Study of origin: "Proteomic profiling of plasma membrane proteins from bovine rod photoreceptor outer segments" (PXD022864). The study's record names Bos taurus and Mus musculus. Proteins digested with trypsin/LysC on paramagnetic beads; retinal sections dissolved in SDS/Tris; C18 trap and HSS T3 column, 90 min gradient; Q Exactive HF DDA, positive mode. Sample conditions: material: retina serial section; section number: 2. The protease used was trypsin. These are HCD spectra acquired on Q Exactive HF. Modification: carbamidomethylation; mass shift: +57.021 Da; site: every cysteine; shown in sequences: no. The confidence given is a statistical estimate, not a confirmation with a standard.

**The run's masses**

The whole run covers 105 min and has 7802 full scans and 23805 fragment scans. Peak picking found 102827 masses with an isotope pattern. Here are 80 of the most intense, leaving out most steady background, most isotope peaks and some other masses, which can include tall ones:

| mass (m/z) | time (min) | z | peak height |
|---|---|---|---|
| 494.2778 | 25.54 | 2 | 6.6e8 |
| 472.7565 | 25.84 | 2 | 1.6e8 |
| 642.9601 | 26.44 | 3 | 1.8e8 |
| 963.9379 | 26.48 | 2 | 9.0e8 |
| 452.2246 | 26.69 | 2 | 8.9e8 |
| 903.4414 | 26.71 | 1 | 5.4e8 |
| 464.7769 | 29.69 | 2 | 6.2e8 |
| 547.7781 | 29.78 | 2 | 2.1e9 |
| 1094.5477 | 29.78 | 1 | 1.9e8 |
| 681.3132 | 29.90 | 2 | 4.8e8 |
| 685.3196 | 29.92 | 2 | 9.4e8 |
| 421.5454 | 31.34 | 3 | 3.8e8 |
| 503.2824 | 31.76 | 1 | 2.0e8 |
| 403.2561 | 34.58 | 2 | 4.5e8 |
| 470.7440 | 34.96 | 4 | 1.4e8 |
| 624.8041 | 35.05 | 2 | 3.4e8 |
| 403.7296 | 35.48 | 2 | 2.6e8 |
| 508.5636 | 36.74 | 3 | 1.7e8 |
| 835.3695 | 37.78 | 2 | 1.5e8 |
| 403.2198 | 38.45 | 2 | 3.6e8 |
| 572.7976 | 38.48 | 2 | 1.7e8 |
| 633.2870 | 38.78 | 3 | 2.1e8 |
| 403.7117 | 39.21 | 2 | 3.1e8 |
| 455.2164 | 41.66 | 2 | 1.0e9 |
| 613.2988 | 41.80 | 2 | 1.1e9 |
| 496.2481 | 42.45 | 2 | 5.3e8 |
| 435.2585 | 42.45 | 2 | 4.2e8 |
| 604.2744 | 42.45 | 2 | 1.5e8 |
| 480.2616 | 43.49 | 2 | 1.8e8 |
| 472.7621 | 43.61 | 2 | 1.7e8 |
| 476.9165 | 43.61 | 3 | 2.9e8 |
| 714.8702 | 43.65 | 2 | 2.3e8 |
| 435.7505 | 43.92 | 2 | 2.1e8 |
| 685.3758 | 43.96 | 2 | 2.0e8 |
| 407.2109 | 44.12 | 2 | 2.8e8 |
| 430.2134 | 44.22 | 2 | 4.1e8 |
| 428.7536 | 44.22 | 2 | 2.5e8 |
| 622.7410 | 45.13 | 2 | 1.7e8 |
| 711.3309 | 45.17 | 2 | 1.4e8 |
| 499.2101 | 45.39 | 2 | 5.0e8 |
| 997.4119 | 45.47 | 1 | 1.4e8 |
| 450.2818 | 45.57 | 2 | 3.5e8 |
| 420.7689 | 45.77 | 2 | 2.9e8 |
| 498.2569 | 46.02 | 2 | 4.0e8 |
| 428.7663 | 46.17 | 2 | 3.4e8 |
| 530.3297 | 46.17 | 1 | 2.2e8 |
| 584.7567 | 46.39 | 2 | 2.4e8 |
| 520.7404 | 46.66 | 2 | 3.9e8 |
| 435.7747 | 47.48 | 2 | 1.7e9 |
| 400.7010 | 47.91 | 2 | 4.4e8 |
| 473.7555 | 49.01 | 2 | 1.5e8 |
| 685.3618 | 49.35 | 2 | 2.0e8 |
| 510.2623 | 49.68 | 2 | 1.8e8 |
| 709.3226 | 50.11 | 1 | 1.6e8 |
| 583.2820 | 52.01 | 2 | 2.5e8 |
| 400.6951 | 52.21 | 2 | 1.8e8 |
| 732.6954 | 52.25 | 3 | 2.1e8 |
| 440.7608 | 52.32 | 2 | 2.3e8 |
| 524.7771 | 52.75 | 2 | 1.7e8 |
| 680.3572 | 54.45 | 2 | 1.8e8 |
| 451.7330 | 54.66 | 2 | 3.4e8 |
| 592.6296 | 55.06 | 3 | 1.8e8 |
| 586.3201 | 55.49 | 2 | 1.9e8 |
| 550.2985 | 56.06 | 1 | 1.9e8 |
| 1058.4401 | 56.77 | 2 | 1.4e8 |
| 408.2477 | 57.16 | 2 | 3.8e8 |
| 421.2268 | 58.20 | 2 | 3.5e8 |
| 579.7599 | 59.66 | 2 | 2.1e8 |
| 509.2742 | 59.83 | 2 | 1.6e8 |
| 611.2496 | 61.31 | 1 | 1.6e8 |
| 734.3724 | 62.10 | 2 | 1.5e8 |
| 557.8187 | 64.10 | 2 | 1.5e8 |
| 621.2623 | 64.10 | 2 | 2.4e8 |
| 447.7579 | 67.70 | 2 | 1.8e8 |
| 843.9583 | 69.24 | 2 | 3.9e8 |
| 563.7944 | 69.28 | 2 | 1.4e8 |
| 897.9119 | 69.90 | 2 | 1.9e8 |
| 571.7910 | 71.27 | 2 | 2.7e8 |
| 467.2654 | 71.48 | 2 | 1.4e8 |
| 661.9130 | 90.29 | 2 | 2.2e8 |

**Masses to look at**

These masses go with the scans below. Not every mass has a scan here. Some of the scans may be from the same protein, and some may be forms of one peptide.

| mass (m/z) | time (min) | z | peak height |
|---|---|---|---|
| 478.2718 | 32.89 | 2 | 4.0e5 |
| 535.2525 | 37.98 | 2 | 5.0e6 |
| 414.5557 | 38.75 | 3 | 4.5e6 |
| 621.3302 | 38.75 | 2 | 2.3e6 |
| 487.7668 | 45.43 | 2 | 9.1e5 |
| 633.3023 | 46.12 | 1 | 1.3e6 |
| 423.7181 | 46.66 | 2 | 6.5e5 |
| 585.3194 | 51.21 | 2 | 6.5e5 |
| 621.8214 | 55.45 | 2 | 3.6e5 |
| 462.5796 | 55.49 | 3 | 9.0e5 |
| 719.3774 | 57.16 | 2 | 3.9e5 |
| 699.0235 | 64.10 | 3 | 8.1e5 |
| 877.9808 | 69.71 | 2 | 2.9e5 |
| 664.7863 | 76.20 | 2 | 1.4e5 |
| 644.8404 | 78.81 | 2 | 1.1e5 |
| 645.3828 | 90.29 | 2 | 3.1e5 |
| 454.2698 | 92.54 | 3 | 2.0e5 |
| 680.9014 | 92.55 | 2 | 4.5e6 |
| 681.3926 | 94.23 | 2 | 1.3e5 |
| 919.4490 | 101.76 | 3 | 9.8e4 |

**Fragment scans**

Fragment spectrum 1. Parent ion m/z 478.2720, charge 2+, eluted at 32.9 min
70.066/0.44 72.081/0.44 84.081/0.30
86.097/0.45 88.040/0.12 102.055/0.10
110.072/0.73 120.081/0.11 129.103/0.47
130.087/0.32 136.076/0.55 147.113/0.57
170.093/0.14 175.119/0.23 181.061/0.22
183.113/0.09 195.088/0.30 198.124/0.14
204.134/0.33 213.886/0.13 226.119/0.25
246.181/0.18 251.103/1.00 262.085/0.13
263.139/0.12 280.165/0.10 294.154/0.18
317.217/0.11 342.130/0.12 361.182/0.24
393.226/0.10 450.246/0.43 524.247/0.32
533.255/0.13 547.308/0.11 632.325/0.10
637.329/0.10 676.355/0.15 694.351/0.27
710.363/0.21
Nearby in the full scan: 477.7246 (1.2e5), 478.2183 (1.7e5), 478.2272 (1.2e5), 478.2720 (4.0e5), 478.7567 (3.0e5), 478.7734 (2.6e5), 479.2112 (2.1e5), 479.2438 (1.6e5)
Match: HGVVGPYVK (very high, 99%)
From: Phosphoglucomutase-1 (Pgm1, Q9D0F9)
Ion assignments:
70.066/0.44[immonium P] 72.081/0.44[immonium V] 84.081/0.30[immonium K-NH3]
86.097/0.45[none] 88.040/0.12[none] 102.055/0.10[none]
110.072/0.73[immonium H] 120.081/0.11[none] 129.103/0.47[y1-H2O]
130.087/0.32[y1-NH3] 136.076/0.55[immonium Y] 147.113/0.57[y1]
170.093/0.14[none] 175.119/0.23[none] 181.061/0.22[none]
183.113/0.09[none] 195.088/0.30[b2] 198.124/0.14[none]
204.134/0.33[none] 213.886/0.13[none] 226.119/0.25[none]
246.181/0.18[y2] 251.103/1.00[none] 262.085/0.13[none]
263.139/0.12[internal-YV] 280.165/0.10[none] 294.154/0.18[b3]
317.217/0.11[none] 342.130/0.12[none] 361.182/0.24[none]
393.226/0.10[b4] 450.246/0.43[b5] 524.247/0.32[none]
533.255/0.13[none] 547.308/0.11[none] 632.325/0.10[none]
637.329/0.10[none] 676.355/0.15[none] 694.351/0.27[none]
710.363/0.21[b7]

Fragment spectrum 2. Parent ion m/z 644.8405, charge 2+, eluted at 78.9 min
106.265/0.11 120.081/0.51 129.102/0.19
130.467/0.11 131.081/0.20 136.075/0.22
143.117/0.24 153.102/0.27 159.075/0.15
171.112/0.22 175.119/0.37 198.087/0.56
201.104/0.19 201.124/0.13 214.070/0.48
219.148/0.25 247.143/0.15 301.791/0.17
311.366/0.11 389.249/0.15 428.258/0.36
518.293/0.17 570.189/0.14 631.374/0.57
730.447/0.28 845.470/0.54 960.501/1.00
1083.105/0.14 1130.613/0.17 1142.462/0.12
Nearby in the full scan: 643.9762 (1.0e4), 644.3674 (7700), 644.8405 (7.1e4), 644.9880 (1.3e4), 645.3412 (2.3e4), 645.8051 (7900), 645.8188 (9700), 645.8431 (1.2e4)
Match: GTGLDDVLETIR (very high, 99%)
From: Phakinin (Bfsp2, Q6NVD9)
Ion assignments:
106.265/0.11[none] 120.081/0.51[none] 129.102/0.19[none]
130.467/0.11[none] 131.081/0.20[a2] 136.075/0.22[none]
143.117/0.24[internal-GL-CO] 153.102/0.27[none] 159.075/0.15[b2]
171.112/0.22[internal-GL] 175.119/0.37[y1] 198.087/0.56[b3-H2O]
201.104/0.19[none] 201.124/0.13[none] 214.070/0.48[none]
219.148/0.25[none] 247.143/0.15[none] 301.791/0.17[none]
311.366/0.11[none] 389.249/0.15[y3] 428.258/0.36[none]
518.293/0.17[y4] 570.189/0.14[none] 631.374/0.57[y5]
730.447/0.28[y6] 845.470/0.54[y7] 960.501/1.00[y8]
1083.105/0.14[none] 1130.613/0.17[y10] 1142.462/0.12[none]

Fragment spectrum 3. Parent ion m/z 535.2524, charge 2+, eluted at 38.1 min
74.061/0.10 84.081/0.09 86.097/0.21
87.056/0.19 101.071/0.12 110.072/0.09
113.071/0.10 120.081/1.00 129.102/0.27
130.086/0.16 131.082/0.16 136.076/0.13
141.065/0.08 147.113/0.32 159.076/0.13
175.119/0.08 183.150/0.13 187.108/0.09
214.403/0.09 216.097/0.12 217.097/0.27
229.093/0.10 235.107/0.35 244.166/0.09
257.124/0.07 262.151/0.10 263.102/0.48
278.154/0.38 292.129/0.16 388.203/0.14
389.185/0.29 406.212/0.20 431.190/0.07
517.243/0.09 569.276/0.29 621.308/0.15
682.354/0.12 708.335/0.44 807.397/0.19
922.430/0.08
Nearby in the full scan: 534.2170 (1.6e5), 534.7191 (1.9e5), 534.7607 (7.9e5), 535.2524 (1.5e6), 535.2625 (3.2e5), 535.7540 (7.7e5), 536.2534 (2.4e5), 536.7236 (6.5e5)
Match: FDVSSQQMK (very high, 99%)
From: BBSome complex member BBS5 (Bbs5, Q9CZQ9)
Ion assignments:
74.061/0.10[none] 84.081/0.09[immonium K-NH3] 86.097/0.21[none]
87.056/0.19[none] 101.071/0.12[immonium Q] 110.072/0.09[none]
113.071/0.10[none] 120.081/1.00[immonium F] 129.102/0.27[y1-H2O]
130.086/0.16[y1-NH3] 131.082/0.16[none] 136.076/0.13[none]
141.065/0.08[none] 147.113/0.32[y1] 159.076/0.13[none]
175.119/0.08[none] 183.150/0.13[none] 187.108/0.09[internal-VS]
214.403/0.09[none] 216.097/0.12[internal-SQ] 217.097/0.27[none]
229.093/0.10[none] 235.107/0.35[a2] 244.166/0.09[none]
257.124/0.07[internal-QQ] 262.151/0.10[none] 263.102/0.48[b2]
278.154/0.38[y2] 292.129/0.16[none] 388.203/0.14[y3-H2O]
389.185/0.29[y3-NH3] 406.212/0.20[y3] 431.190/0.07[b4-H2O]
517.243/0.09[y4-NH3] 569.276/0.29[none] 621.308/0.15[y5]
682.354/0.12[none] 708.335/0.44[y6] 807.397/0.19[y7]
922.430/0.08[y8]

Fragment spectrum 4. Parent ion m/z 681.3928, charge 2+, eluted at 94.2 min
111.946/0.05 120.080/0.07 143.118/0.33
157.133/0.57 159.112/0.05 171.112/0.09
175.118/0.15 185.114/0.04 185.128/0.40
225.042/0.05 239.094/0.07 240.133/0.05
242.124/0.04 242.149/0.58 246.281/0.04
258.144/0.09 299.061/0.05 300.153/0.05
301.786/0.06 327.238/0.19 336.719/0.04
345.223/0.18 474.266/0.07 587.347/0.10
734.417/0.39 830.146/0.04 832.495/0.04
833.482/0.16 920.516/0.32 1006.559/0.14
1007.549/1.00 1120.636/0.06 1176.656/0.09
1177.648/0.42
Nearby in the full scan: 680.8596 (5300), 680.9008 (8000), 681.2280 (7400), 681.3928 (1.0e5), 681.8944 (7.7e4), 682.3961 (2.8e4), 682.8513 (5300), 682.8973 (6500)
Match: ALGISSVFLQ(+0.98)GLR (very high, 99%)
From: Phakinin (Bfsp2, Q6NVD9)
Ion assignments:
111.946/0.05[none] 120.080/0.07[immonium F] 143.118/0.33[internal-LG-CO]
157.133/0.57[a2] 159.112/0.05[none] 171.112/0.09[internal-LG]
175.118/0.15[y1] 185.114/0.04[none] 185.128/0.40[b2]
225.042/0.05[none] 239.094/0.07[none] 240.133/0.05[internal-GIS-H2O]
242.124/0.04[none] 242.149/0.58[b3] 246.281/0.04[none]
258.144/0.09[internal-GIS] 299.061/0.05[none] 300.153/0.05[internal-LQ(+0.98)G]
301.786/0.06[none] 327.238/0.19[none] 336.719/0.04[none]
345.223/0.18[y3] 474.266/0.07[y4] 587.347/0.10[y5]
734.417/0.39[y6] 830.146/0.04[none] 832.495/0.04[none]
833.482/0.16[y7] 920.516/0.32[y8] 1006.559/0.14[none]
1007.549/1.00[y9] 1120.636/0.06[y10] 1176.656/0.09[none]
1177.648/0.42[y11]

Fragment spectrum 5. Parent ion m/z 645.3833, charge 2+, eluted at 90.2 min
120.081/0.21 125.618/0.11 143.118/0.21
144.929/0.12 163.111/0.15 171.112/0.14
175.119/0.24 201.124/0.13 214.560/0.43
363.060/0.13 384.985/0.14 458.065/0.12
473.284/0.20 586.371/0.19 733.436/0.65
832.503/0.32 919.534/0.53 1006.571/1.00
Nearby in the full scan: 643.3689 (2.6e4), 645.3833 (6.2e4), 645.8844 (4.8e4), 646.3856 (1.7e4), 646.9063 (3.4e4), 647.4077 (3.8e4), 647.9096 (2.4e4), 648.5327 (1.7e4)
Match: LGISSVFLQGLR (very high, 99%)
From: Phakinin (Bfsp2, Q6NVD9)
Ion assignments:
120.081/0.21[immonium F] 125.618/0.11[none] 143.118/0.21[a2]
144.929/0.12[none] 163.111/0.15[none] 171.112/0.14[b2]
175.119/0.24[y1] 201.124/0.13[internal-IS] 214.560/0.43[none]
363.060/0.13[none] 384.985/0.14[none] 458.065/0.12[none]
473.284/0.20[y4] 586.371/0.19[y5] 733.436/0.65[y6]
832.503/0.32[y7] 919.534/0.53[y8] 1006.571/1.00[y9]

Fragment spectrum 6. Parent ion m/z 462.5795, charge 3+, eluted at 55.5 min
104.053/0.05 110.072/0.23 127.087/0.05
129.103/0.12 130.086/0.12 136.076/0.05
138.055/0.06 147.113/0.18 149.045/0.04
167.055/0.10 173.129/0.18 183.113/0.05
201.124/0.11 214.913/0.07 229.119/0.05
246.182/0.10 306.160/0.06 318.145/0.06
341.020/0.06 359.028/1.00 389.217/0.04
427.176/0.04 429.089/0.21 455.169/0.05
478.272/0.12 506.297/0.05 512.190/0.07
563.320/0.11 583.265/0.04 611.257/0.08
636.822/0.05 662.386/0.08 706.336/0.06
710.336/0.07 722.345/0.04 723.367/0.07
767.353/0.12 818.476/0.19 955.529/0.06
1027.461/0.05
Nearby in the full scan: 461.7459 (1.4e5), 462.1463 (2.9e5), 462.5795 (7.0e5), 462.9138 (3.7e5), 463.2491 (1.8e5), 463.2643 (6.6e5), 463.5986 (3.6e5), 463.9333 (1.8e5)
Match: IDAMHGVVGPYVK (very high, 99%)
From: Phosphoglucomutase-1 (Pgm1, Q9D0F9)
Ion assignments:
104.053/0.05[immonium M] 110.072/0.23[immonium H] 127.087/0.05[none]
129.103/0.12[y1-H2O] 130.086/0.12[y1-NH3] 136.076/0.05[immonium Y]
138.055/0.06[none] 147.113/0.18[y1] 149.045/0.04[none]
167.055/0.10[none] 173.129/0.18[none] 183.113/0.05[none]
201.124/0.11[a2] 214.913/0.07[none] 229.119/0.05[b2]
246.182/0.10[y2] 306.160/0.06[none] 318.145/0.06[internal-GPY]
341.020/0.06[none] 359.028/1.00[none] 389.217/0.04[none]
427.176/0.04[none] 429.089/0.21[none] 455.169/0.05[internal-DAMH]
478.272/0.12[y9 2+] 506.297/0.05[y4] 512.190/0.07[none]
563.320/0.11[y5] 583.265/0.04[none] 611.257/0.08[none]
636.822/0.05[y12 2+] 662.386/0.08[y6] 706.336/0.06[b7-H2O]
710.336/0.07[none] 722.345/0.04[none] 723.367/0.07[none]
767.353/0.12[none] 818.476/0.19[y8] 955.529/0.06[y9]
1027.461/0.05[none]

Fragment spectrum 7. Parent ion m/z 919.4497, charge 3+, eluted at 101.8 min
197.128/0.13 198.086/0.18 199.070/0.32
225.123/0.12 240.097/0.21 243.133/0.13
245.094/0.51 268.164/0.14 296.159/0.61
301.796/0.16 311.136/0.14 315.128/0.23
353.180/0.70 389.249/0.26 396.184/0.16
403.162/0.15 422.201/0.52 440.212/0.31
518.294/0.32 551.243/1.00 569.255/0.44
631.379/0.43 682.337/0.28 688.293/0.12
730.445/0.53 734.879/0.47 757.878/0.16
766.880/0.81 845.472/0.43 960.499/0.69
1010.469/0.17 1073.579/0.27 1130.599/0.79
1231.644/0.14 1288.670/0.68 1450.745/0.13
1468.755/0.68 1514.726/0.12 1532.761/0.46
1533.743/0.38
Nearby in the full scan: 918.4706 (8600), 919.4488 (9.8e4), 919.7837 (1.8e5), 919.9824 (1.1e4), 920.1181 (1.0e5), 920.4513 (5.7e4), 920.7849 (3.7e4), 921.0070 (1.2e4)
Relative to scan 2, the neutral mass is about 1467.66 Da heavier. Shared peaks include that scan's y3, y4, y5, y6, y7, y8 and y10.
Match: (-17.03)-QLAGSELEQADVPM(+15.99)GTGLDDVLETIR (very high, 99%)
From: Phakinin (Bfsp2, Q6NVD9)
Ion assignments:
197.128/0.13[a2] 198.086/0.18[none] 199.070/0.32[none]
225.123/0.12[b2] 240.097/0.21[none] 243.133/0.13[internal-EL]
245.094/0.51[internal-PM(+15.99)] 268.164/0.14[a3] 296.159/0.61[b3]
301.796/0.16[none] 311.136/0.14[none] 315.128/0.23[internal-QAD]
353.180/0.70[b4] 389.249/0.26[y3] 396.184/0.16[none]
403.162/0.15[internal-PM(+15.99)GT] 422.201/0.52[b5-H2O] 440.212/0.31[b5]
518.294/0.32[y4] 551.243/1.00[b6-H2O] 569.255/0.44[b6]
631.379/0.43[y5] 682.337/0.28[b7] 688.293/0.12[none]
730.445/0.53[y6] 734.879/0.47[y14-CH4SO 2+] 757.878/0.16[y14-H2O 2+]
766.880/0.81[y14 2+] 845.472/0.43[y7] 960.499/0.69[y8]
1010.469/0.17[b10] 1073.579/0.27[y9] 1130.599/0.79[y10]
1231.644/0.14[y11] 1288.670/0.68[y12] 1450.745/0.13[none]
1468.755/0.68[y14-CH4SO] 1514.726/0.12[none] 1532.761/0.46[y14]
1533.743/0.38[none]

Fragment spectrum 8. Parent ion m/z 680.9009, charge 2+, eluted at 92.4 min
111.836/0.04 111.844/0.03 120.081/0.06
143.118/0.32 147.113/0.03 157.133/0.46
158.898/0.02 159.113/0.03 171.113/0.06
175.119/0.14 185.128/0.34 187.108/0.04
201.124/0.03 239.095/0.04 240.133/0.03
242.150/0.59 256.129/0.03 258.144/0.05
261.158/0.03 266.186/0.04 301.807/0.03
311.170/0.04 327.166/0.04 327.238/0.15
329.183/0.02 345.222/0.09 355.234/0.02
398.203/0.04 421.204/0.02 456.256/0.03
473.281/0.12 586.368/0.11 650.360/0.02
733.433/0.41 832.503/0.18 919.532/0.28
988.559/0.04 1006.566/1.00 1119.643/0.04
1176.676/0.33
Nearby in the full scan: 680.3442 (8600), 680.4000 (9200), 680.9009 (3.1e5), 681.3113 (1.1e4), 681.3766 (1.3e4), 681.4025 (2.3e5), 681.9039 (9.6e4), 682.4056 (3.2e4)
Relative to scan 4, this peptide measures about 0.98 Da lighter. Shared peaks include that scan's b2, b3, y1 and y3. Shifted by that mass: that scan's y4 to 473.28, y5 to 586.37, y6 to 733.43, y7 to 832.50, y8 to 919.53.
Match: ALGISSVFLQGLR (very high, 99%)
From: Phakinin (Bfsp2, Q6NVD9)
Ion assignments:
111.836/0.04[none] 111.844/0.03[none] 120.081/0.06[immonium F]
143.118/0.32[internal-LG-CO] 147.113/0.03[none] 157.133/0.46[a2]
158.898/0.02[none] 159.113/0.03[internal-SV-CO] 171.113/0.06[internal-LG]
175.119/0.14[y1] 185.128/0.34[b2] 187.108/0.04[internal-SV]
201.124/0.03[internal-IS] 239.095/0.04[none] 240.133/0.03[internal-GIS-H2O]
242.150/0.59[b3] 256.129/0.03[none] 258.144/0.05[internal-GIS]
261.158/0.03[internal-FL] 266.186/0.04[none] 301.807/0.03[none]
311.170/0.04[none] 327.166/0.04[none] 327.238/0.15[a4]
329.183/0.02[none] 345.222/0.09[y3] 355.234/0.02[b4]
398.203/0.04[none] 421.204/0.02[none] 456.256/0.03[y4-NH3]
473.281/0.12[y4] 586.368/0.11[y5] 650.360/0.02[none]
733.433/0.41[y6] 832.503/0.18[y7] 919.532/0.28[y8]
988.559/0.04[y9-H2O] 1006.566/1.00[y9] 1119.643/0.04[y10]
1176.676/0.33[y11]

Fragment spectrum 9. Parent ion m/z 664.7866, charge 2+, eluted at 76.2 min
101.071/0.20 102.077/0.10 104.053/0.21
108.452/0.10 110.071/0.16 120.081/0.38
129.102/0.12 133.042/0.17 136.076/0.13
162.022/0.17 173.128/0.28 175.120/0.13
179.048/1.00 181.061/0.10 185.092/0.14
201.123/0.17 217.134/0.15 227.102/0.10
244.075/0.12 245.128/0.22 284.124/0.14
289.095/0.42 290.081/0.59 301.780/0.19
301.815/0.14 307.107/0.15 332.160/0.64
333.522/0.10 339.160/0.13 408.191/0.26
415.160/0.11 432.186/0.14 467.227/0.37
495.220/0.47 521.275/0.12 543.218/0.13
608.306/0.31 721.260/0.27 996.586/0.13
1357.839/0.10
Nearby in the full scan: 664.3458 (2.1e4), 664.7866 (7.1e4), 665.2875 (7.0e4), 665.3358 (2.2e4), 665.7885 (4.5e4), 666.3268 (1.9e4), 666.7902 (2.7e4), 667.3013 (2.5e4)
Match: unknown

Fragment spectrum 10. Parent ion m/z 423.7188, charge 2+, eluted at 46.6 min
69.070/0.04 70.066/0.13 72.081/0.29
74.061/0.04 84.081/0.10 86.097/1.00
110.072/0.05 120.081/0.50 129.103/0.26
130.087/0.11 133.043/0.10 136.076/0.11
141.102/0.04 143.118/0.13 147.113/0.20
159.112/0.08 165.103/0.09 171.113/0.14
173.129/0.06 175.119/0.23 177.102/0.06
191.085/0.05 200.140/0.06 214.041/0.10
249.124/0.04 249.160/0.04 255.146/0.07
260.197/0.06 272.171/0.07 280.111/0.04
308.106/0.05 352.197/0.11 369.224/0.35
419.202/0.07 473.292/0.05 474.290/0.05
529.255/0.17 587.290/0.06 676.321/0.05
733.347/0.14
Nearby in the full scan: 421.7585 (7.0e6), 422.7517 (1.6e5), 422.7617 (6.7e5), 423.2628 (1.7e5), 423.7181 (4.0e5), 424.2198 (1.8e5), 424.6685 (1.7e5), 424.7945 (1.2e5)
Match: IGFCPPR (very high, 99%)
From: Arsenite methyltransferase (As3mt, Q91WU5)
Ion assignments:
69.070/0.04[none] 70.066/0.13[immonium P] 72.081/0.29[none]
74.061/0.04[none] 84.081/0.10[none] 86.097/1.00[immonium L/I]
110.072/0.05[none] 120.081/0.50[immonium F] 129.103/0.26[none]
130.087/0.11[none] 133.043/0.10[immonium C(cam)] 136.076/0.11[none]
141.102/0.04[none] 143.118/0.13[a2] 147.113/0.20[none]
159.112/0.08[none] 165.103/0.09[none] 171.113/0.14[b2]
173.129/0.06[none] 175.119/0.23[y1] 177.102/0.06[none]
191.085/0.05[none] 200.140/0.06[none] 214.041/0.10[none]
249.124/0.04[none] 249.160/0.04[none] 255.146/0.07[y2-NH3]
260.197/0.06[none] 272.171/0.07[y2] 280.111/0.04[internal-FC-CO]
308.106/0.05[internal-FC] 352.197/0.11[y3-NH3] 369.224/0.35[y3]
419.202/0.07[none] 473.292/0.05[none] 474.290/0.05[none]
529.255/0.17[y4] 587.290/0.06[none] 676.321/0.05[y5]
733.347/0.14[y6]

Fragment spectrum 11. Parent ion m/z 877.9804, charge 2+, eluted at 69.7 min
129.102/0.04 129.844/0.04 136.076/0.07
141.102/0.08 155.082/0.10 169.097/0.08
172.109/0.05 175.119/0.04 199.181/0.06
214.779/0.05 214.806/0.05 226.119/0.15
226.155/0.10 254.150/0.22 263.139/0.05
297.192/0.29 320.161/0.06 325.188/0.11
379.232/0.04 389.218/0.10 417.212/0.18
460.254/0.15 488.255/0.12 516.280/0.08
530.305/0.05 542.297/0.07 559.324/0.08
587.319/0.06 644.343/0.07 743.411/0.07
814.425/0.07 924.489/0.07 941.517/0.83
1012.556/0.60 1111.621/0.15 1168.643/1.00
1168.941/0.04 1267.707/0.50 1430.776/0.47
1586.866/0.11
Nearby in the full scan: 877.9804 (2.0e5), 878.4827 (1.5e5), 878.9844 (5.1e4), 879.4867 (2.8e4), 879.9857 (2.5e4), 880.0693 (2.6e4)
Match: APGVYVGVAPSGGIGGLGAR (very high, 99%)
From: Phakinin (Bfsp2, Q6NVD9)
Ion assignments:
129.102/0.04[none] 129.844/0.04[none] 136.076/0.07[immonium Y]
141.102/0.08[a2] 155.082/0.10[internal-PG] 169.097/0.08[b2]
172.109/0.05[none] 175.119/0.04[y1] 199.181/0.06[none]
214.779/0.05[none] 214.806/0.05[none] 226.119/0.15[b3]
226.155/0.10[none] 254.150/0.22[internal-PGV] 263.139/0.05[internal-VY]
297.192/0.29[a4] 320.161/0.06[internal-GVY] 325.188/0.11[b4]
379.232/0.04[none] 389.218/0.10[none] 417.212/0.18[internal-PGVY]
460.254/0.15[a5] 488.255/0.12[b5] 516.280/0.08[internal-PGVYV]
530.305/0.05[y6] 542.297/0.07[none] 559.324/0.08[a6]
587.319/0.06[b6] 644.343/0.07[b7] 743.411/0.07[b8]
814.425/0.07[none] 924.489/0.07[y11-NH3] 941.517/0.83[y11]
1012.556/0.60[y12] 1111.621/0.15[y13] 1168.643/1.00[y14]
1168.941/0.04[none] 1267.707/0.50[y15] 1430.776/0.47[y16]
1586.866/0.11[y18]

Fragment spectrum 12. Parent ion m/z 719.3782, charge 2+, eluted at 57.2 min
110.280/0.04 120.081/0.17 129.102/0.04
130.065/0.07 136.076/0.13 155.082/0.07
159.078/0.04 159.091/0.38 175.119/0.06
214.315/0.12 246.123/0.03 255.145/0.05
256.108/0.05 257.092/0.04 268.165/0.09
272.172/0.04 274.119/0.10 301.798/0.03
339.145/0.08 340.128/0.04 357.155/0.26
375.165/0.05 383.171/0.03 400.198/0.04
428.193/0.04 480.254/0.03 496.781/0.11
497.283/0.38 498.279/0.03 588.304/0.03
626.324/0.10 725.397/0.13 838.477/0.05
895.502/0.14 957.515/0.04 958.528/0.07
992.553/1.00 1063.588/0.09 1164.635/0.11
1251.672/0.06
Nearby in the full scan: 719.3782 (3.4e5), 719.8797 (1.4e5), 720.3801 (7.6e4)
Match: WSTAPGLVEPQPR (very high, 99%)
From: High affinity cAMP-specific and IBMX-insensitive 3',5'-cyclic phosphodiesterase 8A (Pde8a, O88502)
Ion assignments:
110.280/0.04[none] 120.081/0.17[none] 129.102/0.04[none]
130.065/0.07[none] 136.076/0.13[none] 155.082/0.07[internal-PG]
159.078/0.04[none] 159.091/0.38[immonium W] 175.119/0.06[y1]
214.315/0.12[none] 246.123/0.03[a2] 255.145/0.05[y2-NH3]
256.108/0.05[b2-H2O] 257.092/0.04[none] 268.165/0.09[internal-PGL]
272.172/0.04[y2] 274.119/0.10[b2] 301.798/0.03[none]
339.145/0.08[none] 340.128/0.04[none] 357.155/0.26[b3-H2O]
375.165/0.05[b3] 383.171/0.03[none] 400.198/0.04[none]
428.193/0.04[b4-H2O] 480.254/0.03[y4-NH3] 496.781/0.11[y9 2+]
497.283/0.38[y4] 498.279/0.03[none] 588.304/0.03[none]
626.324/0.10[y5] 725.397/0.13[y6] 838.477/0.05[y7]
895.502/0.14[y8] 957.515/0.04[none] 958.528/0.07[none]
992.553/1.00[y9] 1063.588/0.09[y10] 1164.635/0.11[y11]
1251.672/0.06[y12]

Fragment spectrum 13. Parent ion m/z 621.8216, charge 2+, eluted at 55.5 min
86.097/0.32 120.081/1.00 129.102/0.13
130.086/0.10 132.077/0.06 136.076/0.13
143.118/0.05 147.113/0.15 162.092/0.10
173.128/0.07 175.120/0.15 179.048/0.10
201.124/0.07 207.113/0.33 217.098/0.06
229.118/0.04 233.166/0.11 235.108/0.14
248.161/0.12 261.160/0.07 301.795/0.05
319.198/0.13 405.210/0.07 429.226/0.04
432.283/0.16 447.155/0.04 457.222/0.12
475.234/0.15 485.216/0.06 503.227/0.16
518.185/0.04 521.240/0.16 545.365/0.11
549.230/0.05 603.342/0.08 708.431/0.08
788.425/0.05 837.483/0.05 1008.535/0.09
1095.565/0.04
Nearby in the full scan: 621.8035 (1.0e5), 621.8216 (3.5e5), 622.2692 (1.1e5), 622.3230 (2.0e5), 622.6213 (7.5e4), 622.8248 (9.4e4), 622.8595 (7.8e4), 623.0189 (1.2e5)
Match: FSGNEYILATK (very high, 99%)
From: High affinity cAMP-specific and IBMX-insensitive 3',5'-cyclic phosphodiesterase 8A (Pde8a, O88502)
Ion assignments:
86.097/0.32[immonium L/I] 120.081/1.00[immonium F] 129.102/0.13[y1-H2O]
130.086/0.10[y1-NH3] 132.077/0.06[none] 136.076/0.13[immonium Y]
143.118/0.05[none] 147.113/0.15[y1] 162.092/0.10[none]
173.128/0.07[none] 175.120/0.15[none] 179.048/0.10[none]
201.124/0.07[none] 207.113/0.33[a2] 217.098/0.06[b2-H2O]
229.118/0.04[none] 233.166/0.11[none] 235.108/0.14[b2]
248.161/0.12[y2] 261.160/0.07[none] 301.795/0.05[none]
319.198/0.13[y3] 405.210/0.07[none] 429.226/0.04[none]
432.283/0.16[y4] 447.155/0.04[none] 457.222/0.12[none]
475.234/0.15[none] 485.216/0.06[none] 503.227/0.16[none]
518.185/0.04[b5-NH3] 521.240/0.16[none] 545.365/0.11[y5]
549.230/0.05[none] 603.342/0.08[none] 708.431/0.08[y6]
788.425/0.05[none] 837.483/0.05[none] 1008.535/0.09[y9]
1095.565/0.04[y10]

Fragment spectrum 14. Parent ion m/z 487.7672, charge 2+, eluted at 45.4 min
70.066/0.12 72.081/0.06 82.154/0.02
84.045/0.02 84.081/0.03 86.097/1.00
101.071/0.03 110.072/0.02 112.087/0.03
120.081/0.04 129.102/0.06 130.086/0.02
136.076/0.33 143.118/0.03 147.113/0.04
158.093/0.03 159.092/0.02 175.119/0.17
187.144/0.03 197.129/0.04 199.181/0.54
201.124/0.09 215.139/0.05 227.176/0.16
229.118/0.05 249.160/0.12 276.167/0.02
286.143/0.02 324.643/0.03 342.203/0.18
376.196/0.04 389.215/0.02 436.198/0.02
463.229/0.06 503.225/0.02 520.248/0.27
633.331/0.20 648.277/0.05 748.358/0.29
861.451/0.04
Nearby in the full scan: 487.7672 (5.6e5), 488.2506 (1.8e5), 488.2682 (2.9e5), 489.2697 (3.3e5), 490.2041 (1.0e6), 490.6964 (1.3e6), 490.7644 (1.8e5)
Match: ILDLGSGSGR (very high, 99%)
From: Arsenite methyltransferase (As3mt, Q91WU5)
Ion assignments:
70.066/0.12[none] 72.081/0.06[none] 82.154/0.02[none]
84.045/0.02[none] 84.081/0.03[none] 86.097/1.00[immonium L/I]
101.071/0.03[none] 110.072/0.02[none] 112.087/0.03[immonium R-NH3]
120.081/0.04[none] 129.102/0.06[none] 130.086/0.02[none]
136.076/0.33[none] 143.118/0.03[none] 147.113/0.04[none]
158.093/0.03[y1-NH3] 159.092/0.02[none] 175.119/0.17[y1]
187.144/0.03[none] 197.129/0.04[none] 199.181/0.54[a2]
201.124/0.09[internal-LD-CO] 215.139/0.05[none] 227.176/0.16[b2]
229.118/0.05[internal-LD] 249.160/0.12[none] 276.167/0.02[none]
286.143/0.02[none] 324.643/0.03[none] 342.203/0.18[b3]
376.196/0.04[y4] 389.215/0.02[none] 436.198/0.02[none]
463.229/0.06[y5] 503.225/0.02[y6-NH3] 520.248/0.27[y6]
633.331/0.20[y7] 648.277/0.05[none] 748.358/0.29[y8]
861.451/0.04[y9]

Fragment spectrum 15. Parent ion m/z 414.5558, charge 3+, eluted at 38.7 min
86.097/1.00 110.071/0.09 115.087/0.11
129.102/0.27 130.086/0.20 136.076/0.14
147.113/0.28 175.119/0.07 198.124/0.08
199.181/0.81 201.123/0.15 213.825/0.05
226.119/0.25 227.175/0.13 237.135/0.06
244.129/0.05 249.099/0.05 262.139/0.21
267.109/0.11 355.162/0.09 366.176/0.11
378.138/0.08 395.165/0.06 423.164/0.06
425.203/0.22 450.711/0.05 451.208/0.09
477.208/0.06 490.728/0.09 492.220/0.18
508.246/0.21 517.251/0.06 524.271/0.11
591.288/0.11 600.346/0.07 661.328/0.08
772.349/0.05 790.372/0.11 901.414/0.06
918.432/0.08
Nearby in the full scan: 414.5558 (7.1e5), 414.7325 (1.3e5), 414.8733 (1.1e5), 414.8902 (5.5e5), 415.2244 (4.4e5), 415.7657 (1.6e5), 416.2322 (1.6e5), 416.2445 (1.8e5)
Match: LLPQEHVYDK (very high, 99%)
From: BBSome complex member BBS5 (Bbs5, Q9CZQ9)
Ion assignments:
86.097/1.00[immonium L/I] 110.071/0.09[immonium H] 115.087/0.11[none]
129.102/0.27[y1-H2O] 130.086/0.20[y1-NH3] 136.076/0.14[immonium Y]
147.113/0.28[y1] 175.119/0.07[none] 198.124/0.08[internal-PQ-CO]
199.181/0.81[a2] 201.123/0.15[none] 213.825/0.05[none]
226.119/0.25[internal-PQ] 227.175/0.13[b2] 237.135/0.06[internal-HV]
244.129/0.05[y2-H2O] 249.099/0.05[internal-EH-H2O] 262.139/0.21[y2]
267.109/0.11[internal-EH] 355.162/0.09[internal-PQE] 366.176/0.11[internal-EHV]
378.138/0.08[none] 395.165/0.06[internal-QEH] 423.164/0.06[none]
425.203/0.22[y3] 450.711/0.05[y7-H2O 2+] 451.208/0.09[y7-NH3 2+]
477.208/0.06[none] 490.728/0.09[none] 492.220/0.18[internal-PQEH]
508.246/0.21[y8 2+] 517.251/0.06[none] 524.271/0.11[y4]
591.288/0.11[internal-PQEHV] 600.346/0.07[none] 661.328/0.08[y5]
772.349/0.05[none] 790.372/0.11[y6] 901.414/0.06[none]
918.432/0.08[y7]

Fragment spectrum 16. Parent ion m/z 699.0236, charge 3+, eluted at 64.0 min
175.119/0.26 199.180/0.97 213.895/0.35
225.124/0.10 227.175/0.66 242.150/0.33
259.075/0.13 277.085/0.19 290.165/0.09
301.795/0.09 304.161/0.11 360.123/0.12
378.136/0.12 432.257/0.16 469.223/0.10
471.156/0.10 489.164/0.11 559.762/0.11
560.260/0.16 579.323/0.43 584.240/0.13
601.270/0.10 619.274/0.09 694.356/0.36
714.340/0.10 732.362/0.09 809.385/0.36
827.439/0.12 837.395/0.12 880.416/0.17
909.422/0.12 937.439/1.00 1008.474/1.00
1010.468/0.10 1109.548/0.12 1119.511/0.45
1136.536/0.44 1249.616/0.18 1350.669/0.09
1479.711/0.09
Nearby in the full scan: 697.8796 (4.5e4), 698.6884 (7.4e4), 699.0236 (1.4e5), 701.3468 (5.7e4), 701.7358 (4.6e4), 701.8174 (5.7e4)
Match: LLLQM(+15.99)ETIQAGADDFKER via the M+1 peak (very high, 99%)
From: Phakinin (Bfsp2, Q6NVD9)
Ion assignments:
175.119/0.26[y1] 199.180/0.97[a2] 213.895/0.35[none]
225.124/0.10[none] 227.175/0.66[b2] 242.150/0.33[internal-LQ]
259.075/0.13[internal-M(+15.99)E-H2O] 277.085/0.19[internal-M(+15.99)E] 290.165/0.09[y4 2+]
301.795/0.09[none] 304.161/0.11[y2] 360.123/0.12[internal-M(+15.99)ET-H2O]
378.136/0.12[internal-M(+15.99)ET] 432.257/0.16[y3] 469.223/0.10[y8 2+]
471.156/0.10[none] 489.164/0.11[none] 559.762/0.11[y10-H2O 2+]
560.260/0.16[y10-NH3 2+] 579.323/0.43[y4] 584.240/0.13[none]
601.270/0.10[none] 619.274/0.09[none] 694.356/0.36[y5]
714.340/0.10[none] 732.362/0.09[none] 809.385/0.36[y6]
827.439/0.12[b7-H2O] 837.395/0.12[none] 880.416/0.17[y7]
909.422/0.12[none] 937.439/1.00[y8] 1008.474/1.00[y9]
1010.468/0.10[none] 1109.548/0.12[none] 1119.511/0.45[y10-NH3]
1136.536/0.44[y10] 1249.616/0.18[y11] 1350.669/0.09[y12]
1479.711/0.09[y13]

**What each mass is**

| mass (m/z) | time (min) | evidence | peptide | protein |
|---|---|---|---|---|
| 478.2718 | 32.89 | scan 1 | HGVVGPYVK | Pgm1 |
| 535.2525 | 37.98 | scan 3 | FDVSSQQMK | Bbs5 |
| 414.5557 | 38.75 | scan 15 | LLPQEHVYDK | Bbs5 |
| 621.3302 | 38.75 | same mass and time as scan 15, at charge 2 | LLPQEHVYDK | Bbs5 |
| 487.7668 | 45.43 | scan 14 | ILDLGSGSGR | As3mt |
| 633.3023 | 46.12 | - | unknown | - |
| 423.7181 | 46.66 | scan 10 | IGFCPPR | As3mt |
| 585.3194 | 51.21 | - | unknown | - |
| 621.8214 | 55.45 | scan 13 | FSGNEYILATK | Pde8a |
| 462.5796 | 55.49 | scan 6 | IDAMHGVVGPYVK | Pgm1 |
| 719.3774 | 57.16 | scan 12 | WSTAPGLVEPQPR | Pde8a |
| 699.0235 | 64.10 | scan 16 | LLLQM(+15.99)ETIQAGADDFKER via the M+1 peak | Bfsp2 |
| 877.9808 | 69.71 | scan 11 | APGVYVGVAPSGGIGGLGAR | Bfsp2 |
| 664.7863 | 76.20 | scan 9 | unknown | - |
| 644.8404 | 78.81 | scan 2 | GTGLDDVLETIR | Bfsp2 |
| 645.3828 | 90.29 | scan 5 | LGISSVFLQGLR | Bfsp2 |
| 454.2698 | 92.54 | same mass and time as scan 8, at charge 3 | ALGISSVFLQGLR | Bfsp2 |
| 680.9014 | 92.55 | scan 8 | ALGISSVFLQGLR | Bfsp2 |
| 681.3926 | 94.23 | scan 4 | ALGISSVFLQ(+0.98)GLR | Bfsp2 |
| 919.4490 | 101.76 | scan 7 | (-17.03)-QLAGSELEQADVPM(+15.99)GTGLDDVLETIR | Bfsp2 |

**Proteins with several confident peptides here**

- Scans 1 and 6: 2 peptides of Phosphoglucomutase-1 (Pgm1, Q9D0F9). These scans cover residues 222-234 of its 562 residues.
- Scans 2, 4, 5, 7, 8, 11 and 16: 6 peptides of Phakinin (Bfsp2, Q6NVD9). These scans cover residues 54-73, 78-90, 175-192 and 252-277 of its 416 residues.
- Scans 3 and 15: 2 peptides of BBSome complex member BBS5 (Bbs5, Q9CZQ9). These scans cover residues 15-23 and 154-163 of its 341 residues.
- Scans 10 and 14: 2 peptides of Arsenite methyltransferase (As3mt, Q91WU5). These scans cover residues 75-84 and 224-230 of its 376 residues.
- Scans 12 and 13: 2 peptides of High affinity cAMP-specific and IBMX-insensitive 3',5'-cyclic phosphodiesterase 8A (Pde8a, O88502). These scans cover residues 40-52 and 451-461 of its 823 residues.